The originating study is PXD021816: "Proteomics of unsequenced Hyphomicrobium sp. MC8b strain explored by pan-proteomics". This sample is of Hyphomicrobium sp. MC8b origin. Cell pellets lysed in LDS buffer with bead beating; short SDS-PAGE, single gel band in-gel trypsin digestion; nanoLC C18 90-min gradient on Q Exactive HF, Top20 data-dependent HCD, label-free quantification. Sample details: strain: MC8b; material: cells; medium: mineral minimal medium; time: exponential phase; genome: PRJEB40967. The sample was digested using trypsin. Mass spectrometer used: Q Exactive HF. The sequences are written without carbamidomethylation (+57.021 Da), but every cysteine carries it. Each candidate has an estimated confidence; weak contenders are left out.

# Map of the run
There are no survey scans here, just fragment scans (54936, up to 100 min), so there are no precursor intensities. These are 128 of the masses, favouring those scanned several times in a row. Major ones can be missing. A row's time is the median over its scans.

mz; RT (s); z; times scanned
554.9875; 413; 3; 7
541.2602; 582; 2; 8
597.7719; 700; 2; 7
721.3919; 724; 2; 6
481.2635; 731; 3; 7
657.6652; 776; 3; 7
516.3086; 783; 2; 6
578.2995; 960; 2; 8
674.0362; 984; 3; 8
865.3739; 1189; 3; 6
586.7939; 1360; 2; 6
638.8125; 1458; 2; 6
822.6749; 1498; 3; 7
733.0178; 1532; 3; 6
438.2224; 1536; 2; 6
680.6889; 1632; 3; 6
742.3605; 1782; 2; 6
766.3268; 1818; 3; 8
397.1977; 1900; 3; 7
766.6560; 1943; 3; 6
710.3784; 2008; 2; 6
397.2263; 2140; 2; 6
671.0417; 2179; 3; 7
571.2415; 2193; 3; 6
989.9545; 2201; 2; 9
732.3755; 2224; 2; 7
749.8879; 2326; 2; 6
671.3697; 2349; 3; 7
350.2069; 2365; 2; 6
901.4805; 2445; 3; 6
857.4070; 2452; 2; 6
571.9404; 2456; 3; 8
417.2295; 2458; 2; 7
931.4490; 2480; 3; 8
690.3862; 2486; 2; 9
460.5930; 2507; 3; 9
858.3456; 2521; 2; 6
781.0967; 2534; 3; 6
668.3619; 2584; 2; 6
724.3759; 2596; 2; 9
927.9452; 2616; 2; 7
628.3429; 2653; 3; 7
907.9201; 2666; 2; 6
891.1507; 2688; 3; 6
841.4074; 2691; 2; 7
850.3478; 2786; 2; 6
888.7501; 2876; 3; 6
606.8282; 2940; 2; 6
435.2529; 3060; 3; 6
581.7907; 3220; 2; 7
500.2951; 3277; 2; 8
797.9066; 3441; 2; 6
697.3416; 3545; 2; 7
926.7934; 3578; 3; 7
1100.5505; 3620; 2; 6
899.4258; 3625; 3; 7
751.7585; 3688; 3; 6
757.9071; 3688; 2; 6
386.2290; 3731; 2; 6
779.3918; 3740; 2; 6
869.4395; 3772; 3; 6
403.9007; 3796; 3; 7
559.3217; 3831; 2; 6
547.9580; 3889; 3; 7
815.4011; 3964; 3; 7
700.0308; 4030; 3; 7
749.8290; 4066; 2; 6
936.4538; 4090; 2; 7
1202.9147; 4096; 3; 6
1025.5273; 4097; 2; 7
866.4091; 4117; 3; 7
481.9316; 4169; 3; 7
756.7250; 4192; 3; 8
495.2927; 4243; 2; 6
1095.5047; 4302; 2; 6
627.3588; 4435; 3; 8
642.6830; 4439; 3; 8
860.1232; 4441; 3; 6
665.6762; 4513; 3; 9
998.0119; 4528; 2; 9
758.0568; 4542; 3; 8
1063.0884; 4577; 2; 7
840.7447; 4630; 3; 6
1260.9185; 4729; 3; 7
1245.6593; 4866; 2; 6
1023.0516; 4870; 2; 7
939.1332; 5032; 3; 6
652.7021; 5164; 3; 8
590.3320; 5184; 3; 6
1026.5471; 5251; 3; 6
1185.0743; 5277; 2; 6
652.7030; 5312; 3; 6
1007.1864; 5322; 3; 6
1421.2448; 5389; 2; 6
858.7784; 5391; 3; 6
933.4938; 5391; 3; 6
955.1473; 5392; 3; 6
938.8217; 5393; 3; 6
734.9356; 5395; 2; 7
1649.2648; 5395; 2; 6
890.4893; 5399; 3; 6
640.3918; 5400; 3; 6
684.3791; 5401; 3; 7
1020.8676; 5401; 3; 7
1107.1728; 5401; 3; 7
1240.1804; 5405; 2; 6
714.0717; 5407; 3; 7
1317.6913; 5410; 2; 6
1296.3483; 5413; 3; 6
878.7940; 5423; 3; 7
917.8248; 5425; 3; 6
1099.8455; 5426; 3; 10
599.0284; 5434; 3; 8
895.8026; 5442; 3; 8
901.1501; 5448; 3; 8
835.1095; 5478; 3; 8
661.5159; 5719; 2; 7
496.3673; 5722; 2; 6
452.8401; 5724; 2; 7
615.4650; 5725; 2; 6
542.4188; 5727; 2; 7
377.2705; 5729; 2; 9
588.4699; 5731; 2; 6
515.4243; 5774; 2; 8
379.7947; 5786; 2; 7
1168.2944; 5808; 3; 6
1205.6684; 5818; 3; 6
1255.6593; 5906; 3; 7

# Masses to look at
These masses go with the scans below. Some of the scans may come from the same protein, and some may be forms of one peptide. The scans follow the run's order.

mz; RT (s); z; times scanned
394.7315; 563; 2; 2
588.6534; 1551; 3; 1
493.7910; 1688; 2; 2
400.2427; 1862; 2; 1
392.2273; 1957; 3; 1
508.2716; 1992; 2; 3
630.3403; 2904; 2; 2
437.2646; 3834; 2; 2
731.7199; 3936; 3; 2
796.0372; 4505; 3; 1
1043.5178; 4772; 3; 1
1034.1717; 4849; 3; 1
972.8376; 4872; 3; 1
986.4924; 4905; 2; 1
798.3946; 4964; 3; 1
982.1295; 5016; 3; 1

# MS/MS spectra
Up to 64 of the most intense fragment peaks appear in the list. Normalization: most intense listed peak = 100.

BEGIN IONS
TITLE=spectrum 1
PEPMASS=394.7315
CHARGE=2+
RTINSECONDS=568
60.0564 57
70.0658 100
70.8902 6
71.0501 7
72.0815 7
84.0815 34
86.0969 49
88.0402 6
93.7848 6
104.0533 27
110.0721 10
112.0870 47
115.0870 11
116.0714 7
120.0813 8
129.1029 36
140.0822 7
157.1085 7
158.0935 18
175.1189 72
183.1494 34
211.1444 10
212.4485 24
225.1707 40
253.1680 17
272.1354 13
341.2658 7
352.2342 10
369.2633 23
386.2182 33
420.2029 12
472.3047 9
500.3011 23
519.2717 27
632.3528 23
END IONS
Peptide candidates:
* RGVAMVR: 0.55
Ion assignments:
imm. V: 72.0815
imm. M: 104.0533
imm. R-NH3: 112.0870
y1-H2O: 157.1085
y1-NH3: 158.0935
y1: 175.1189
prec-NH3²⁺: 386.2182
y6: 632.3528

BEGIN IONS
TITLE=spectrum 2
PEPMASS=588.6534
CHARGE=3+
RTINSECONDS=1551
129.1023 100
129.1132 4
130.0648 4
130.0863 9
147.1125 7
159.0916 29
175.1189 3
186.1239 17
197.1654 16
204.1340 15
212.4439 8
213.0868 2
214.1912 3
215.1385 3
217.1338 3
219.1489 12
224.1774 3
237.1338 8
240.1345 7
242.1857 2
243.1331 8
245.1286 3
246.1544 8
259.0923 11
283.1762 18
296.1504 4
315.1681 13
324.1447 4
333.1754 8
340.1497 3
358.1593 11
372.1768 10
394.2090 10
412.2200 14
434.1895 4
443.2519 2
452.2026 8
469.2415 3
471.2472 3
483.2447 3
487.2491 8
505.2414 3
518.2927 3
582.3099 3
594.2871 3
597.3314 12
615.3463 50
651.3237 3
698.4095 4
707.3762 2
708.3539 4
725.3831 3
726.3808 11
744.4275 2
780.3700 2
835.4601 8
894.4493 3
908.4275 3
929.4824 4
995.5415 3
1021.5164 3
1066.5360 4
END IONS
Peptide candidates:
* KIEEVVHWQPGKEGK: 0.99
Ion assignments:
y1-H2O: 129.1023
y1-NH3: 130.0863
y1: 147.1125
imm. W: 159.0916
y2-H2O: 186.1239
y2: 204.1340
a2: 214.1912
b2-H2O: 224.1774
b2: 242.1857
int PGK: 283.1762
y3-H2O: 315.1681
y3: 333.1754
int EEV-H2O: 340.1497
int EEV: 358.1593
int IEE: 372.1768
int PGKE: 412.2200
int HWQ: 452.2026
int PGKEG: 469.2415
int IEEV: 471.2472
b4-NH3: 483.2447
y5: 518.2927
b5-NH3: 582.3099
y6-H2O: 597.3314
y6: 615.3463
b6: 698.4095
y7-NH3: 726.3808
b7: 835.4601
y8: 929.4824
y9: 1066.5360

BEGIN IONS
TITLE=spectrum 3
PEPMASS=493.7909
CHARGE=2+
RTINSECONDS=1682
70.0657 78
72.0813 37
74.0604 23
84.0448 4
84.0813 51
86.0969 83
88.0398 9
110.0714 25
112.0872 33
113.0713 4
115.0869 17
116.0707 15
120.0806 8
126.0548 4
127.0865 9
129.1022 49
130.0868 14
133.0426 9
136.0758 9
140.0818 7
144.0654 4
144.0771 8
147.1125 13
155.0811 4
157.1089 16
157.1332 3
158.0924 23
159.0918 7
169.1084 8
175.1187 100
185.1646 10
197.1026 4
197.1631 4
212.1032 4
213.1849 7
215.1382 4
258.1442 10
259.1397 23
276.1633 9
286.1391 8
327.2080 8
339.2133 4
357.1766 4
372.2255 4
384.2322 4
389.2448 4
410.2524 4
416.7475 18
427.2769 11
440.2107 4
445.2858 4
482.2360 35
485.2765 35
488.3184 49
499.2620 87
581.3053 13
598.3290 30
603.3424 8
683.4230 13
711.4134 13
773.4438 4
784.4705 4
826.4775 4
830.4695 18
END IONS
Peptide candidates:
* RGGIDVLTR: 0.99
Ion assignments:
imm. V: 72.0813
imm. T: 74.0604
imm. L/I: 86.0969
imm. D: 88.0398
imm. R-NH3: 112.0872
y1-H2O: 157.1089
y1-NH3: 158.0924
y1: 175.1187
b2-NH3: 197.1026
int LT: 215.1382
y2-NH3: 259.1397
y2: 276.1633
int GID: 286.1391
y3-NH3: 372.2255
b4: 384.2322
y3: 389.2448
b5-NH3: 482.2360
prec-NH3²⁺: 485.2765
y4: 488.3184
b5: 499.2620
b6-NH3: 581.3053
b6: 598.3290
y5: 603.3424
b7: 711.4134
y7: 773.4438
y8: 830.4695

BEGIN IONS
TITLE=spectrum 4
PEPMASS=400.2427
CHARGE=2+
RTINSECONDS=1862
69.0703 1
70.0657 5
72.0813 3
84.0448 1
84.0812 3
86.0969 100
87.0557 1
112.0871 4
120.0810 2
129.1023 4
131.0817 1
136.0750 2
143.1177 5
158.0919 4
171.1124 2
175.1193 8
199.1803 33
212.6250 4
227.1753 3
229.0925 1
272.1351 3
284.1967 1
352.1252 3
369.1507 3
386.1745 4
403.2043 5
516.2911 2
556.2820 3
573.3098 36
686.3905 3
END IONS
Peptide candidates:
* LIGINNR: 0.99
Ion assignments:
imm. L/I: 86.0969
imm. N: 87.0557
imm. R-NH3: 112.0871
int IG-CO: 143.1177
y1-NH3: 158.0919
int IG: 171.1124
y1: 175.1193
a2: 199.1803
b2: 227.1753
int NN: 229.0925
y2-NH3: 272.1351
b3: 284.1967
y3-NH3: 386.1745
y3: 403.2043
y4: 516.2911
y5-NH3: 556.2820
y5: 573.3098
y6: 686.3905

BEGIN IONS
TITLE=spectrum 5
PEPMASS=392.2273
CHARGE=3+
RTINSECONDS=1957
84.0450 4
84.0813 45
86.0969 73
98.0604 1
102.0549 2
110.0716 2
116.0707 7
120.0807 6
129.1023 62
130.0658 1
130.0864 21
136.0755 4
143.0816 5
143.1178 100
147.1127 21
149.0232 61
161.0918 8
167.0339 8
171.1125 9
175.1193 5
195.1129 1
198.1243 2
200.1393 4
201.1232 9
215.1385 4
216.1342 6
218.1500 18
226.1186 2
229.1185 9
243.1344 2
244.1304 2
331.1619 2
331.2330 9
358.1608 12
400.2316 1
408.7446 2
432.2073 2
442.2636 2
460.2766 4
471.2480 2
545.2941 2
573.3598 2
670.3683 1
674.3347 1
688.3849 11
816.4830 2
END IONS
Peptide candidates:
* GITSKDLELAK: 0.99
Ion assignments:
imm. E-H2O: 84.0450
imm. K-NH3: 84.0813
imm. L/I: 86.0969
imm. E: 102.0549
y1-H2O: 129.1023
y1-NH3: 130.0864
a2: 143.1178
y1: 147.1127
b2: 171.1125
int SK-H2O: 198.1243
y2-H2O: 200.1393
y2-NH3: 201.1232
int IT: 215.1385
int SK: 216.1342
y2: 218.1500
int DL: 229.1185
int LE: 243.1344
int KD: 244.1304
int SKD: 331.1619
y3: 331.2330
int DLE: 358.1608
y7-NH3²⁺: 400.2316
y7²⁺: 408.7446
int TSKD: 432.2073
y4-H2O: 442.2636
y4: 460.2766
int DLEL: 471.2480
y5: 573.3598
y6: 688.3849
y7: 816.4830

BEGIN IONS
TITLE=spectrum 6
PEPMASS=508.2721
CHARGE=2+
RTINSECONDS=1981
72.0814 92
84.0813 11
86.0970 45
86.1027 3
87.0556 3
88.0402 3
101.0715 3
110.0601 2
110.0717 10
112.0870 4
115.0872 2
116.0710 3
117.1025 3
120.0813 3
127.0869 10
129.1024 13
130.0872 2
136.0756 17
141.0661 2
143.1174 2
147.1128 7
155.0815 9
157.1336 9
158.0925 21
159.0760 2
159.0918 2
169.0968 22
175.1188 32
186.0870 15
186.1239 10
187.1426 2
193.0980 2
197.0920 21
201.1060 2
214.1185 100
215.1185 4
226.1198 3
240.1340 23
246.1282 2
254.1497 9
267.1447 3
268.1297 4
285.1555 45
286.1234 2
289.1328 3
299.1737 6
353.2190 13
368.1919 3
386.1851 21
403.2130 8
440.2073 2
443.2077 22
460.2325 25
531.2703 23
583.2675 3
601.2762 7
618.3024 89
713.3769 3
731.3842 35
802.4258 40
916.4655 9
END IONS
Peptide candidates:
* VNALSAGPMR: 0.99
Ion assignments:
imm. V: 72.0814
imm. L/I: 86.0970
imm. N: 87.0556
imm. R-NH3: 112.0870
int GP-CO: 127.0869
int SA-H2O: 141.0661
int GP: 155.0815
y1-NH3: 158.0925
int SA: 159.0760
y1: 175.1188
int NA: 186.0870
a2: 186.1239
b2-NH3: 197.0920
b2: 214.1185
int AGP: 226.1198
b3-H2O: 267.1447
b3-NH3: 268.1297
b3: 285.1555
int GPM: 286.1234
y2-NH3: 289.1328
int NAL: 299.1737
y3-NH3: 386.1851
y3: 403.2130
y4-NH3: 443.2077
y4: 460.2325
y5: 531.2703
y6-NH3: 601.2762
y6: 618.3024
y7-H2O: 713.3769
y7: 731.3842
y8: 802.4258
y9: 916.4655

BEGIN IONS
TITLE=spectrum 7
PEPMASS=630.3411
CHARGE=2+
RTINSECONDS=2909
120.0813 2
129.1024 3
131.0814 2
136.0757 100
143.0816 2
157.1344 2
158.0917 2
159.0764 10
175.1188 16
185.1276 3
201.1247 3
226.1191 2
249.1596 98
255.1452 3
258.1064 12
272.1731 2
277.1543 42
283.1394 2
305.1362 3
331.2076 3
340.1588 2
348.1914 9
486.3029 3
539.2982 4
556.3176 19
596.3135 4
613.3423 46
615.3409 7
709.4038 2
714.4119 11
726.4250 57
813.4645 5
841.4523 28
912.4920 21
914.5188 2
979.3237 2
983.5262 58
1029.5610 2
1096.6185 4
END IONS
Peptide candidates:
* YLAADLGPQGVR: 0.99
Ion assignments:
imm. Y: 136.0757
int AA: 143.0816
int LA-CO: 157.1344
y1-NH3: 158.0917
y1: 175.1188
int LA: 185.1276
int PQ: 226.1191
a2: 249.1596
int AAD: 258.1064
b2: 277.1543
int GPQ: 283.1394
y3: 331.2076
int GPQG: 340.1588
b3: 348.1914
y5-NH3: 539.2982
y5: 556.3176
y6-NH3: 596.3135
y6: 613.3423
y7-NH3: 709.4038
y7: 726.4250
y8: 841.4523
y9: 912.4920
y10: 983.5262
y11: 1096.6185

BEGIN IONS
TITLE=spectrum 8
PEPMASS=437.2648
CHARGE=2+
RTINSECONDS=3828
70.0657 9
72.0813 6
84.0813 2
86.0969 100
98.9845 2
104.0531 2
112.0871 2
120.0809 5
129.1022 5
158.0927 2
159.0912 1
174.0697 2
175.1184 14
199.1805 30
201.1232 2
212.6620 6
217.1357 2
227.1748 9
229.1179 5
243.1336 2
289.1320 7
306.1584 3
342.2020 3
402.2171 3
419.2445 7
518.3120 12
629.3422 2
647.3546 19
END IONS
Peptide candidates:
* LLEVLMR: 0.99
Ion assignments:
imm. V: 72.0813
imm. L/I: 86.0969
imm. M: 104.0531
imm. R-NH3: 112.0871
y1-NH3: 158.0927
y1: 175.1184
a2: 199.1805
int EV-CO: 201.1232
b2: 227.1748
int EV: 229.1179
int LE: 243.1336
y2-NH3: 289.1320
y2: 306.1584
int LEV: 342.2020
y3-NH3: 402.2171
y3: 419.2445
y4: 518.3120
y5-H2O: 629.3422
y5: 647.3546

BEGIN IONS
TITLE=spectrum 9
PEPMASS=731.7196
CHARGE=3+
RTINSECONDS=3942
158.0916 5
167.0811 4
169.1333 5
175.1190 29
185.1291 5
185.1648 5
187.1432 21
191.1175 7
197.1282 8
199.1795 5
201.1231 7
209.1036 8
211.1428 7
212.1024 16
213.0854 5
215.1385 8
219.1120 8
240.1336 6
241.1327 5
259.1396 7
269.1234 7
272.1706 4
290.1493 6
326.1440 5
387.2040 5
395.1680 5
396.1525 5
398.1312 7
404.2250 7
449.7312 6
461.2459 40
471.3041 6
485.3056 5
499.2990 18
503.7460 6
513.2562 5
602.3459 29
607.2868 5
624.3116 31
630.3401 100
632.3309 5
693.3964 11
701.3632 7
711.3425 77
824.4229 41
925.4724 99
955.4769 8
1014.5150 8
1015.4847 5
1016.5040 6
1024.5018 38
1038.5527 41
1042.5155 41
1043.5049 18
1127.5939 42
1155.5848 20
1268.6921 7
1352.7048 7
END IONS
Peptide candidates:
* RAAALM[Oxidation]PNGGSLITLSYGGATR: 0.99
Ion assignments:
y1-NH3: 158.0916
y1: 175.1190
int AL: 185.1291
int IT-CO: 187.1432
int IT-H2O: 197.1282
int SL: 201.1231
int PN: 212.1024
int IT: 215.1385
y2-NH3: 259.1396
int PNG: 269.1234
int PNGG: 326.1440
y4-NH3: 387.2040
y4: 404.2250
b9²⁺: 449.7312
y5: 461.2459
a6: 602.3459
y6-NH3: 607.2868
y6: 624.3116
b6: 630.3401
y19³⁺: 632.3309
y7: 711.3425
y8: 824.4229
y9: 925.4724
b10: 955.4769
a11: 1014.5150
b11-H2O: 1024.5018
y10: 1038.5527
b11: 1042.5155
a12: 1127.5939
b12: 1155.5848
b13: 1268.6921
y14: 1352.7048

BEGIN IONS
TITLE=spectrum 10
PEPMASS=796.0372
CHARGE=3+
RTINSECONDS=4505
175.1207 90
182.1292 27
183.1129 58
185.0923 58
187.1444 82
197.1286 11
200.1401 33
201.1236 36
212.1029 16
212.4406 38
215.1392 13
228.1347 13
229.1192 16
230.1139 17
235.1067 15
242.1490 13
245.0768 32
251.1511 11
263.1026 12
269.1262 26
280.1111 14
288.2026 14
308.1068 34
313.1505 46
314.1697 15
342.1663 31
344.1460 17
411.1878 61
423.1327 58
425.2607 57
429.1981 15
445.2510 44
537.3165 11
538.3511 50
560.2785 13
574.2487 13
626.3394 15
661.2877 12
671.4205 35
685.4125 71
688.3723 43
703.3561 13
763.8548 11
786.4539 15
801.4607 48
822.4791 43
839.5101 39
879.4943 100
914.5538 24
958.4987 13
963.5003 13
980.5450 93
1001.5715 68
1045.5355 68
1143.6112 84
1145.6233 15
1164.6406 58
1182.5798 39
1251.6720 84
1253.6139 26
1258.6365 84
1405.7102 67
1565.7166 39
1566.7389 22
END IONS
Peptide candidates:
* TTQVEDFCFDYTGHFLHLR: 0.99
Ion assignments:
y1: 175.1207
b2-H2O: 185.0923
y2: 288.2026
b3-H2O: 313.1505
int VED: 344.1460
int DFC: 423.1327
y3: 425.2607
y4: 538.3511
y5: 685.4125
y11²⁺: 703.3561
y6: 822.4791
y7: 879.4943
y8-NH3: 963.5003
y8: 980.5450
y9: 1143.6112
y10: 1258.6365
y11: 1405.7102
y12: 1565.7166

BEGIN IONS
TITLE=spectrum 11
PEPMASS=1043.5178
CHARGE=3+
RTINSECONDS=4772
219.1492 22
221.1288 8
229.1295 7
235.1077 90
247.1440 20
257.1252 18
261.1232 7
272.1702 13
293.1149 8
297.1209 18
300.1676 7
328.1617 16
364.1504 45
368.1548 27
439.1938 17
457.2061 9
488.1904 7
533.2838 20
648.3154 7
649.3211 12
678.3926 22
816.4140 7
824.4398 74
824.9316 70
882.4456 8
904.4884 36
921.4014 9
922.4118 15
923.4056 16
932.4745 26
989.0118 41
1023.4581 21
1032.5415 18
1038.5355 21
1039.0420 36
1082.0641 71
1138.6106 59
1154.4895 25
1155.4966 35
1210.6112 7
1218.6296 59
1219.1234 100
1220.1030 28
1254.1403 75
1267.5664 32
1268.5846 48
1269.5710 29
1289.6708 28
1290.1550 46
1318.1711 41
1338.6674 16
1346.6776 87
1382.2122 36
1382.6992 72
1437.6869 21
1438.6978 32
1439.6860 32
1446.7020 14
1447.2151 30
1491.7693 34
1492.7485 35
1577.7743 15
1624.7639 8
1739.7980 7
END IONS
Peptide candidates:
* AYEAGGAACLSVLTDRPSFQGAPEFLTAAR with an M+2 precursor: 0.99
Ion assignments:
y2-NH3: 229.1295
b2: 235.1077
int QGA: 257.1252
int YE: 293.1149
y3-NH3: 300.1676
b3: 364.1504
y6: 678.3926
y15²⁺: 824.4398
y8: 904.4884
y17²⁺: 932.4745
y18²⁺: 989.0118
y10: 1032.5415
y19²⁺: 1038.5355
y19²⁺ iso1: 1039.0420
y20²⁺: 1082.0641
y21²⁺: 1138.6106
y22²⁺: 1218.6296
y22²⁺ iso1: 1219.1234
y23²⁺: 1254.1403
y24²⁺: 1289.6708
y25²⁺: 1318.1711
y26²⁺: 1346.6776
y27²⁺: 1382.2122
y28²⁺: 1446.7020
y28²⁺ iso1: 1447.2151
y14: 1491.7693

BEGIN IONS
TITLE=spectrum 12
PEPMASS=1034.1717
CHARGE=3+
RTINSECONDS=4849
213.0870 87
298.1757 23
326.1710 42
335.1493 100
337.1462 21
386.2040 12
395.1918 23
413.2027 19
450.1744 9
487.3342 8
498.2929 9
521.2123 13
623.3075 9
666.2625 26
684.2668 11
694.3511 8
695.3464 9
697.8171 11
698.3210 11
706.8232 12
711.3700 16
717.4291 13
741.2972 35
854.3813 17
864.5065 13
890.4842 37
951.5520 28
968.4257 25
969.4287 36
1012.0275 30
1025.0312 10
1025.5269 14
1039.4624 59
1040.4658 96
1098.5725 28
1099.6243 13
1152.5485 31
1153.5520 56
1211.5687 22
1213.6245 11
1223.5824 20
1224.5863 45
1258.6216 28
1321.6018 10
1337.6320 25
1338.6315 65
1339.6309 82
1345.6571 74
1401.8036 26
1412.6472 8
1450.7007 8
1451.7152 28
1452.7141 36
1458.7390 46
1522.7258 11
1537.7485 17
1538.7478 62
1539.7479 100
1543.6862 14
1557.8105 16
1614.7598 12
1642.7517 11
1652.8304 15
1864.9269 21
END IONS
Peptide candidates:
* YADTTRENFINSMVISCFSFTEIAKR: 0.90
Ion assignments:
y4: 487.3342
b12-H2O²⁺: 697.8171
b12-H2O²⁺ iso1: 698.3210
b12²⁺: 706.8232
y6: 717.4291
b10: 1211.5687
y10: 1258.6216
y11: 1345.6571
b12: 1412.6472
y12: 1458.7390
b13: 1543.6862
y13: 1557.8105
a14: 1614.7598
b14: 1642.7517

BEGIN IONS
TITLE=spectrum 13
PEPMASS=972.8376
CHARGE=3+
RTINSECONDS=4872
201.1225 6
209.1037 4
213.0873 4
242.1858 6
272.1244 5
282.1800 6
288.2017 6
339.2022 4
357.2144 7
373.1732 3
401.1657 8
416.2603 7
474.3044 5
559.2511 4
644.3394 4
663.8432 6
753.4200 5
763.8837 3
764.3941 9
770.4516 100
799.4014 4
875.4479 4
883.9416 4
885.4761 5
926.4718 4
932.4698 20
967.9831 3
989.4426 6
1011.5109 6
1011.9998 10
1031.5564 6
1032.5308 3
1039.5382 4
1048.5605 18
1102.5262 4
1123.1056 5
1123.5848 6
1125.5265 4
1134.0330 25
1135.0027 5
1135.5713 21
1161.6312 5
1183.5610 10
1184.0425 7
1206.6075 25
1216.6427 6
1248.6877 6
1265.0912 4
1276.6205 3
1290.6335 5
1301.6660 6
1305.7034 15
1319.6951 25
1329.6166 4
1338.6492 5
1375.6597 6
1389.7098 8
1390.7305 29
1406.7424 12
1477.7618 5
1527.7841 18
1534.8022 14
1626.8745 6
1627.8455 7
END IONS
Peptide candidates:
* IKEEW[Oxidation]GGLDFVVHALAYSDPKELAGR: 0.35
Ion assignments:
int HA: 209.1037
int DP: 213.0873
b2: 242.1858
y4: 416.2603
y7-NH3: 753.4200
b13²⁺: 763.8837
y14²⁺: 764.3941
y7: 770.4516
b14²⁺: 799.4014
y8: 885.4761
y10: 1135.5713
y11: 1206.6075
b11: 1290.6335
y12: 1319.6951
b12: 1389.7098
y13: 1390.7305
y14: 1527.7841

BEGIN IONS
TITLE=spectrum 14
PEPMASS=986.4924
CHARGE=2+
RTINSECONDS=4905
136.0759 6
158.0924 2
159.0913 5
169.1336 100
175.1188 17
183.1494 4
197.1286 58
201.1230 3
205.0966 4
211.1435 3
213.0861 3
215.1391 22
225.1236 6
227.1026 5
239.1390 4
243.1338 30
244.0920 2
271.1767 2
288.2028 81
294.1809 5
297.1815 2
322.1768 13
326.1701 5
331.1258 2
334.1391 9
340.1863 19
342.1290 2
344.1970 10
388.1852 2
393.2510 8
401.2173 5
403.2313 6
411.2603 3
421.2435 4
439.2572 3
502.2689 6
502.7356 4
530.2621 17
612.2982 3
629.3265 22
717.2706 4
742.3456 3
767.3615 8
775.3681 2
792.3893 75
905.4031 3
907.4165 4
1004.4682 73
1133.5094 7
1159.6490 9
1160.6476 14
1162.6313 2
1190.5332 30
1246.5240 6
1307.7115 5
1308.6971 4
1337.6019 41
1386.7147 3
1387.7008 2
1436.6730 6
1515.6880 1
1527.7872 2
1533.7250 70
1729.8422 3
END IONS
Peptide candidates:
* ELPVPVFGEPDYPEDLR: 0.99
Ion assignments:
imm. Y: 136.0759
y1-NH3: 158.0924
int PV-CO: 169.1336
y1: 175.1188
int LP-CO: 183.1494
int PV: 197.1286
int FG: 205.0966
int LP: 211.1435
int PD: 213.0861
a2: 215.1391
b2-H2O: 225.1236
int EP: 227.1026
b2: 243.1338
y2-NH3: 271.1767
y2: 288.2028
int PVP: 294.1809
b3-H2O: 322.1768
int FGE: 334.1391
b3: 340.1863
int EPD: 342.1290
int PVF: 344.1970
int PVPV: 393.2510
int PVFG: 401.2173
y3: 403.2313
a4: 411.2603
b4-H2O: 421.2435
b4: 439.2572
y8²⁺: 502.7356
int PVFGE: 530.2621
y5-NH3: 612.2982
y5: 629.3265
int PDYPED: 717.2706
y13²⁺: 767.3615
y6-NH3: 775.3681
y6: 792.3893
y7: 907.4165
y8: 1004.4682
y9: 1133.5094
y10: 1190.5332
y11: 1337.6019
y12: 1436.6730
y13: 1533.7250
y15: 1729.8422

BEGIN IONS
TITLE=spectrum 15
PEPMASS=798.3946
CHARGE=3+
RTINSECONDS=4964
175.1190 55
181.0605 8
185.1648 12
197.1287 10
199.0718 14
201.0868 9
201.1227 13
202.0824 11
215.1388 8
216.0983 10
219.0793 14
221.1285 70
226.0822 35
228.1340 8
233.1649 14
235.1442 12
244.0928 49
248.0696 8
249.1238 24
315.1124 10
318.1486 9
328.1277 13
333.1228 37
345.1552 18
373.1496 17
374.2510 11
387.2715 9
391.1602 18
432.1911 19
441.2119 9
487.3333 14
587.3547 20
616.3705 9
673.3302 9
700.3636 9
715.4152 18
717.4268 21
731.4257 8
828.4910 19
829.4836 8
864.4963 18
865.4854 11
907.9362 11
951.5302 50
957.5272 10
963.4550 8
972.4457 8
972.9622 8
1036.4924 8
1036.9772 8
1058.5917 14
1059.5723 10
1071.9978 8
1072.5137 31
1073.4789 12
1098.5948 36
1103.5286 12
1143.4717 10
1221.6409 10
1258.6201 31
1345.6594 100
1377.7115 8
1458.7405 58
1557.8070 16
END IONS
Relative to scan 12, the neutral mass is about 707.33 Da lighter. The peaks in common include scan 12's y4, y6, y10, y11, y12 and y13.
Peptide candidates:
* ENFINSMVISCFSFTEIAKR: 0.99
Ion assignments:
y1: 175.1190
int IS: 201.1227
int NS: 202.0824
a2: 216.0983
int SM: 219.0793
int FT-CO: 221.1285
b2-H2O: 226.0822
int IN: 228.1340
b2: 244.0928
int SC: 248.0696
int FT: 249.1238
int NSM-H2O: 315.1124
int SMV: 318.1486
int NSM: 333.1228
b3-H2O: 373.1496
y3: 374.2510
b3: 391.1602
int NSMV: 432.1911
y4: 487.3333
y5: 616.3705
y11²⁺: 673.3302
y6: 717.4268
y7: 864.4963
y8: 951.5302
y9: 1098.5948
y10: 1258.6201
y11: 1345.6594
y12: 1458.7405
y13: 1557.8070

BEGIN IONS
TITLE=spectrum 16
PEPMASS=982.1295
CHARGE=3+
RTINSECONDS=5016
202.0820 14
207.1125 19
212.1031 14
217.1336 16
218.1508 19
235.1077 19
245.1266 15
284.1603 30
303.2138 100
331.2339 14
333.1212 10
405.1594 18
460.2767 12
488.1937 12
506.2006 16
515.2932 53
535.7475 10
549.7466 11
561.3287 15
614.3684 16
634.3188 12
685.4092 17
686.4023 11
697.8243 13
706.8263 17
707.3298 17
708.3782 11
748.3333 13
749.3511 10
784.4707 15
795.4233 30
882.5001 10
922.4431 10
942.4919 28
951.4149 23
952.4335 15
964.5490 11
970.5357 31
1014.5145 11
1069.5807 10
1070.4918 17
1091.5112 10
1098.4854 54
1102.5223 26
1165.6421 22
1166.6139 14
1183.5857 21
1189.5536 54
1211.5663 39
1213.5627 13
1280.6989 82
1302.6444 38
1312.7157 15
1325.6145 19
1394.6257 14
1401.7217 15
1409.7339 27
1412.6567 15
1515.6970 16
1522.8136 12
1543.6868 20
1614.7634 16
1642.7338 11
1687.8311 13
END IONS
Against scan 12, this peptide measures about 156.13 Da lighter. The peaks in common include that scan's b10, b12, b12²⁺ and b13. Shifted by that mass: that scan's y11 to 1189.5536 (y10 here).
Peptide candidates:
* YADTTRENFINSMVISCFSFTEIAK: 0.99
Ion assignments:
int NS: 202.0820
a2: 207.1125
y2: 218.1508
b2: 235.1077
y3: 331.2339
int NSM: 333.1212
y4: 460.2767
b9²⁺: 549.7466
y5: 561.3287
b12-H2O²⁺: 697.8243
b12²⁺: 706.8263
b12²⁺ iso1: 707.3298
y7: 795.4233
y8: 942.4919
b8: 951.4149
a9: 1070.4918
b9: 1098.4854
y9: 1102.5223
y10: 1189.5536
b10: 1211.5663
y11: 1302.6444
b11: 1325.6145
b12-H2O: 1394.6257
y12: 1401.7217
b12: 1412.6567
a13: 1515.6970
b13: 1543.6868

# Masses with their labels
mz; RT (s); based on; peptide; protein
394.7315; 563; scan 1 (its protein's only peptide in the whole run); RGVAMVR (uncertain); Uncharacterized protein (A0A1I7NDK4), if the peptide is right (rests on one peptide)
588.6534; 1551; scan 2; KIEEVVHWQPGKEGK; 4a-hydroxytetrahydrobiopterin dehydratase (A0A1I7NW31)
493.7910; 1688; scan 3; RGGIDVLTR; Protoporphyrinogen oxidase (A0A1I7NGM7)
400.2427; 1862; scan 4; LIGINNR; trpC
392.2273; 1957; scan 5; GITSKDLELAK; 4a-hydroxytetrahydrobiopterin dehydratase (A0A1I7NW31)
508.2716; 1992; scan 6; VNALSAGPMR; Enoyl-[acyl-carrier-protein] reductase [NADH] (A0A1I7NTP9)
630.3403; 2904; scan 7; YLAADLGPQGVR; Enoyl-[acyl-carrier-protein] reductase [NADH] (A0A1I7NTP9)
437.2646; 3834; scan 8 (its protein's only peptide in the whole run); LLEVLMR; Two-component system, OmpR family, response regulator (A0A1I7NS46) (rests on one peptide)
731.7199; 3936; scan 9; RAAALM[Oxidation]PNGGSLITLSYGGATR; Enoyl-[acyl-carrier-protein] reductase [NADH] (A0A1I7NTP9)
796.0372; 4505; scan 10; TTQVEDFCFDYTGHFLHLR; Protoporphyrinogen oxidase (A0A1I7NGM7)
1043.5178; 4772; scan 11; AYEAGGAACLSVLTDRPSFQGAPEFLTAAR with an M+2 precursor; trpC
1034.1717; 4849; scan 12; YADTTRENFINSMVISCFSFTEIAKR; a variant or close relative of Enoyl-[acyl-carrier-protein] reductase [NADH] (A0A1I7NTP9)
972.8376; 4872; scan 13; IKEEW[Oxidation]GGLDFVVHALAYSDPKELAGR (only a guess); Enoyl-[acyl-carrier-protein] reductase [NADH] (A0A1I7NTP9), if the peptide is right
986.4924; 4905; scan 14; ELPVPVFGEPDYPEDLR; -
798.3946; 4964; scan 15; ENFINSMVISCFSFTEIAKR; a variant or close relative of Enoyl-[acyl-carrier-protein] reductase [NADH] (A0A1I7NTP9)
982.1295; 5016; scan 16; YADTTRENFINSMVISCFSFTEIAK; a variant or close relative of Enoyl-[acyl-carrier-protein] reductase [NADH] (A0A1I7NTP9)

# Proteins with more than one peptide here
- Scans 2 and 5: 2 peptides of 4a-hydroxytetrahydrobiopterin dehydratase (SAMN04488557_3873, A0A1I7NW31, Hyphomicrobium facile). These scans cover residues 82-107 of its 125 residues.
- Scans 3 and 10: 2 peptides of Protoporphyrinogen oxidase (SAMN04488557_2103, A0A1I7NGM7, Hyphomicrobium facile). These scans cover residues 43-61 and 203-211 of its 434 residues.
- Scans 4 and 11: 2 peptides of Indole-3-glycerol phosphate synthase (trpC, A0A1I7NW59, Hyphomicrobium facile). These scans cover residues 82-111 and 187-193 of its 267 residues.
- Scans 6, 7, 9, 12, 15 and 16: 6 peptides of Enoyl-[acyl-carrier-protein] reductase [NADH] (SAMN04488557_3440, A0A1I7NTP9, Hyphomicrobium facile) or of its close relatives. Scan 13 may belong here too.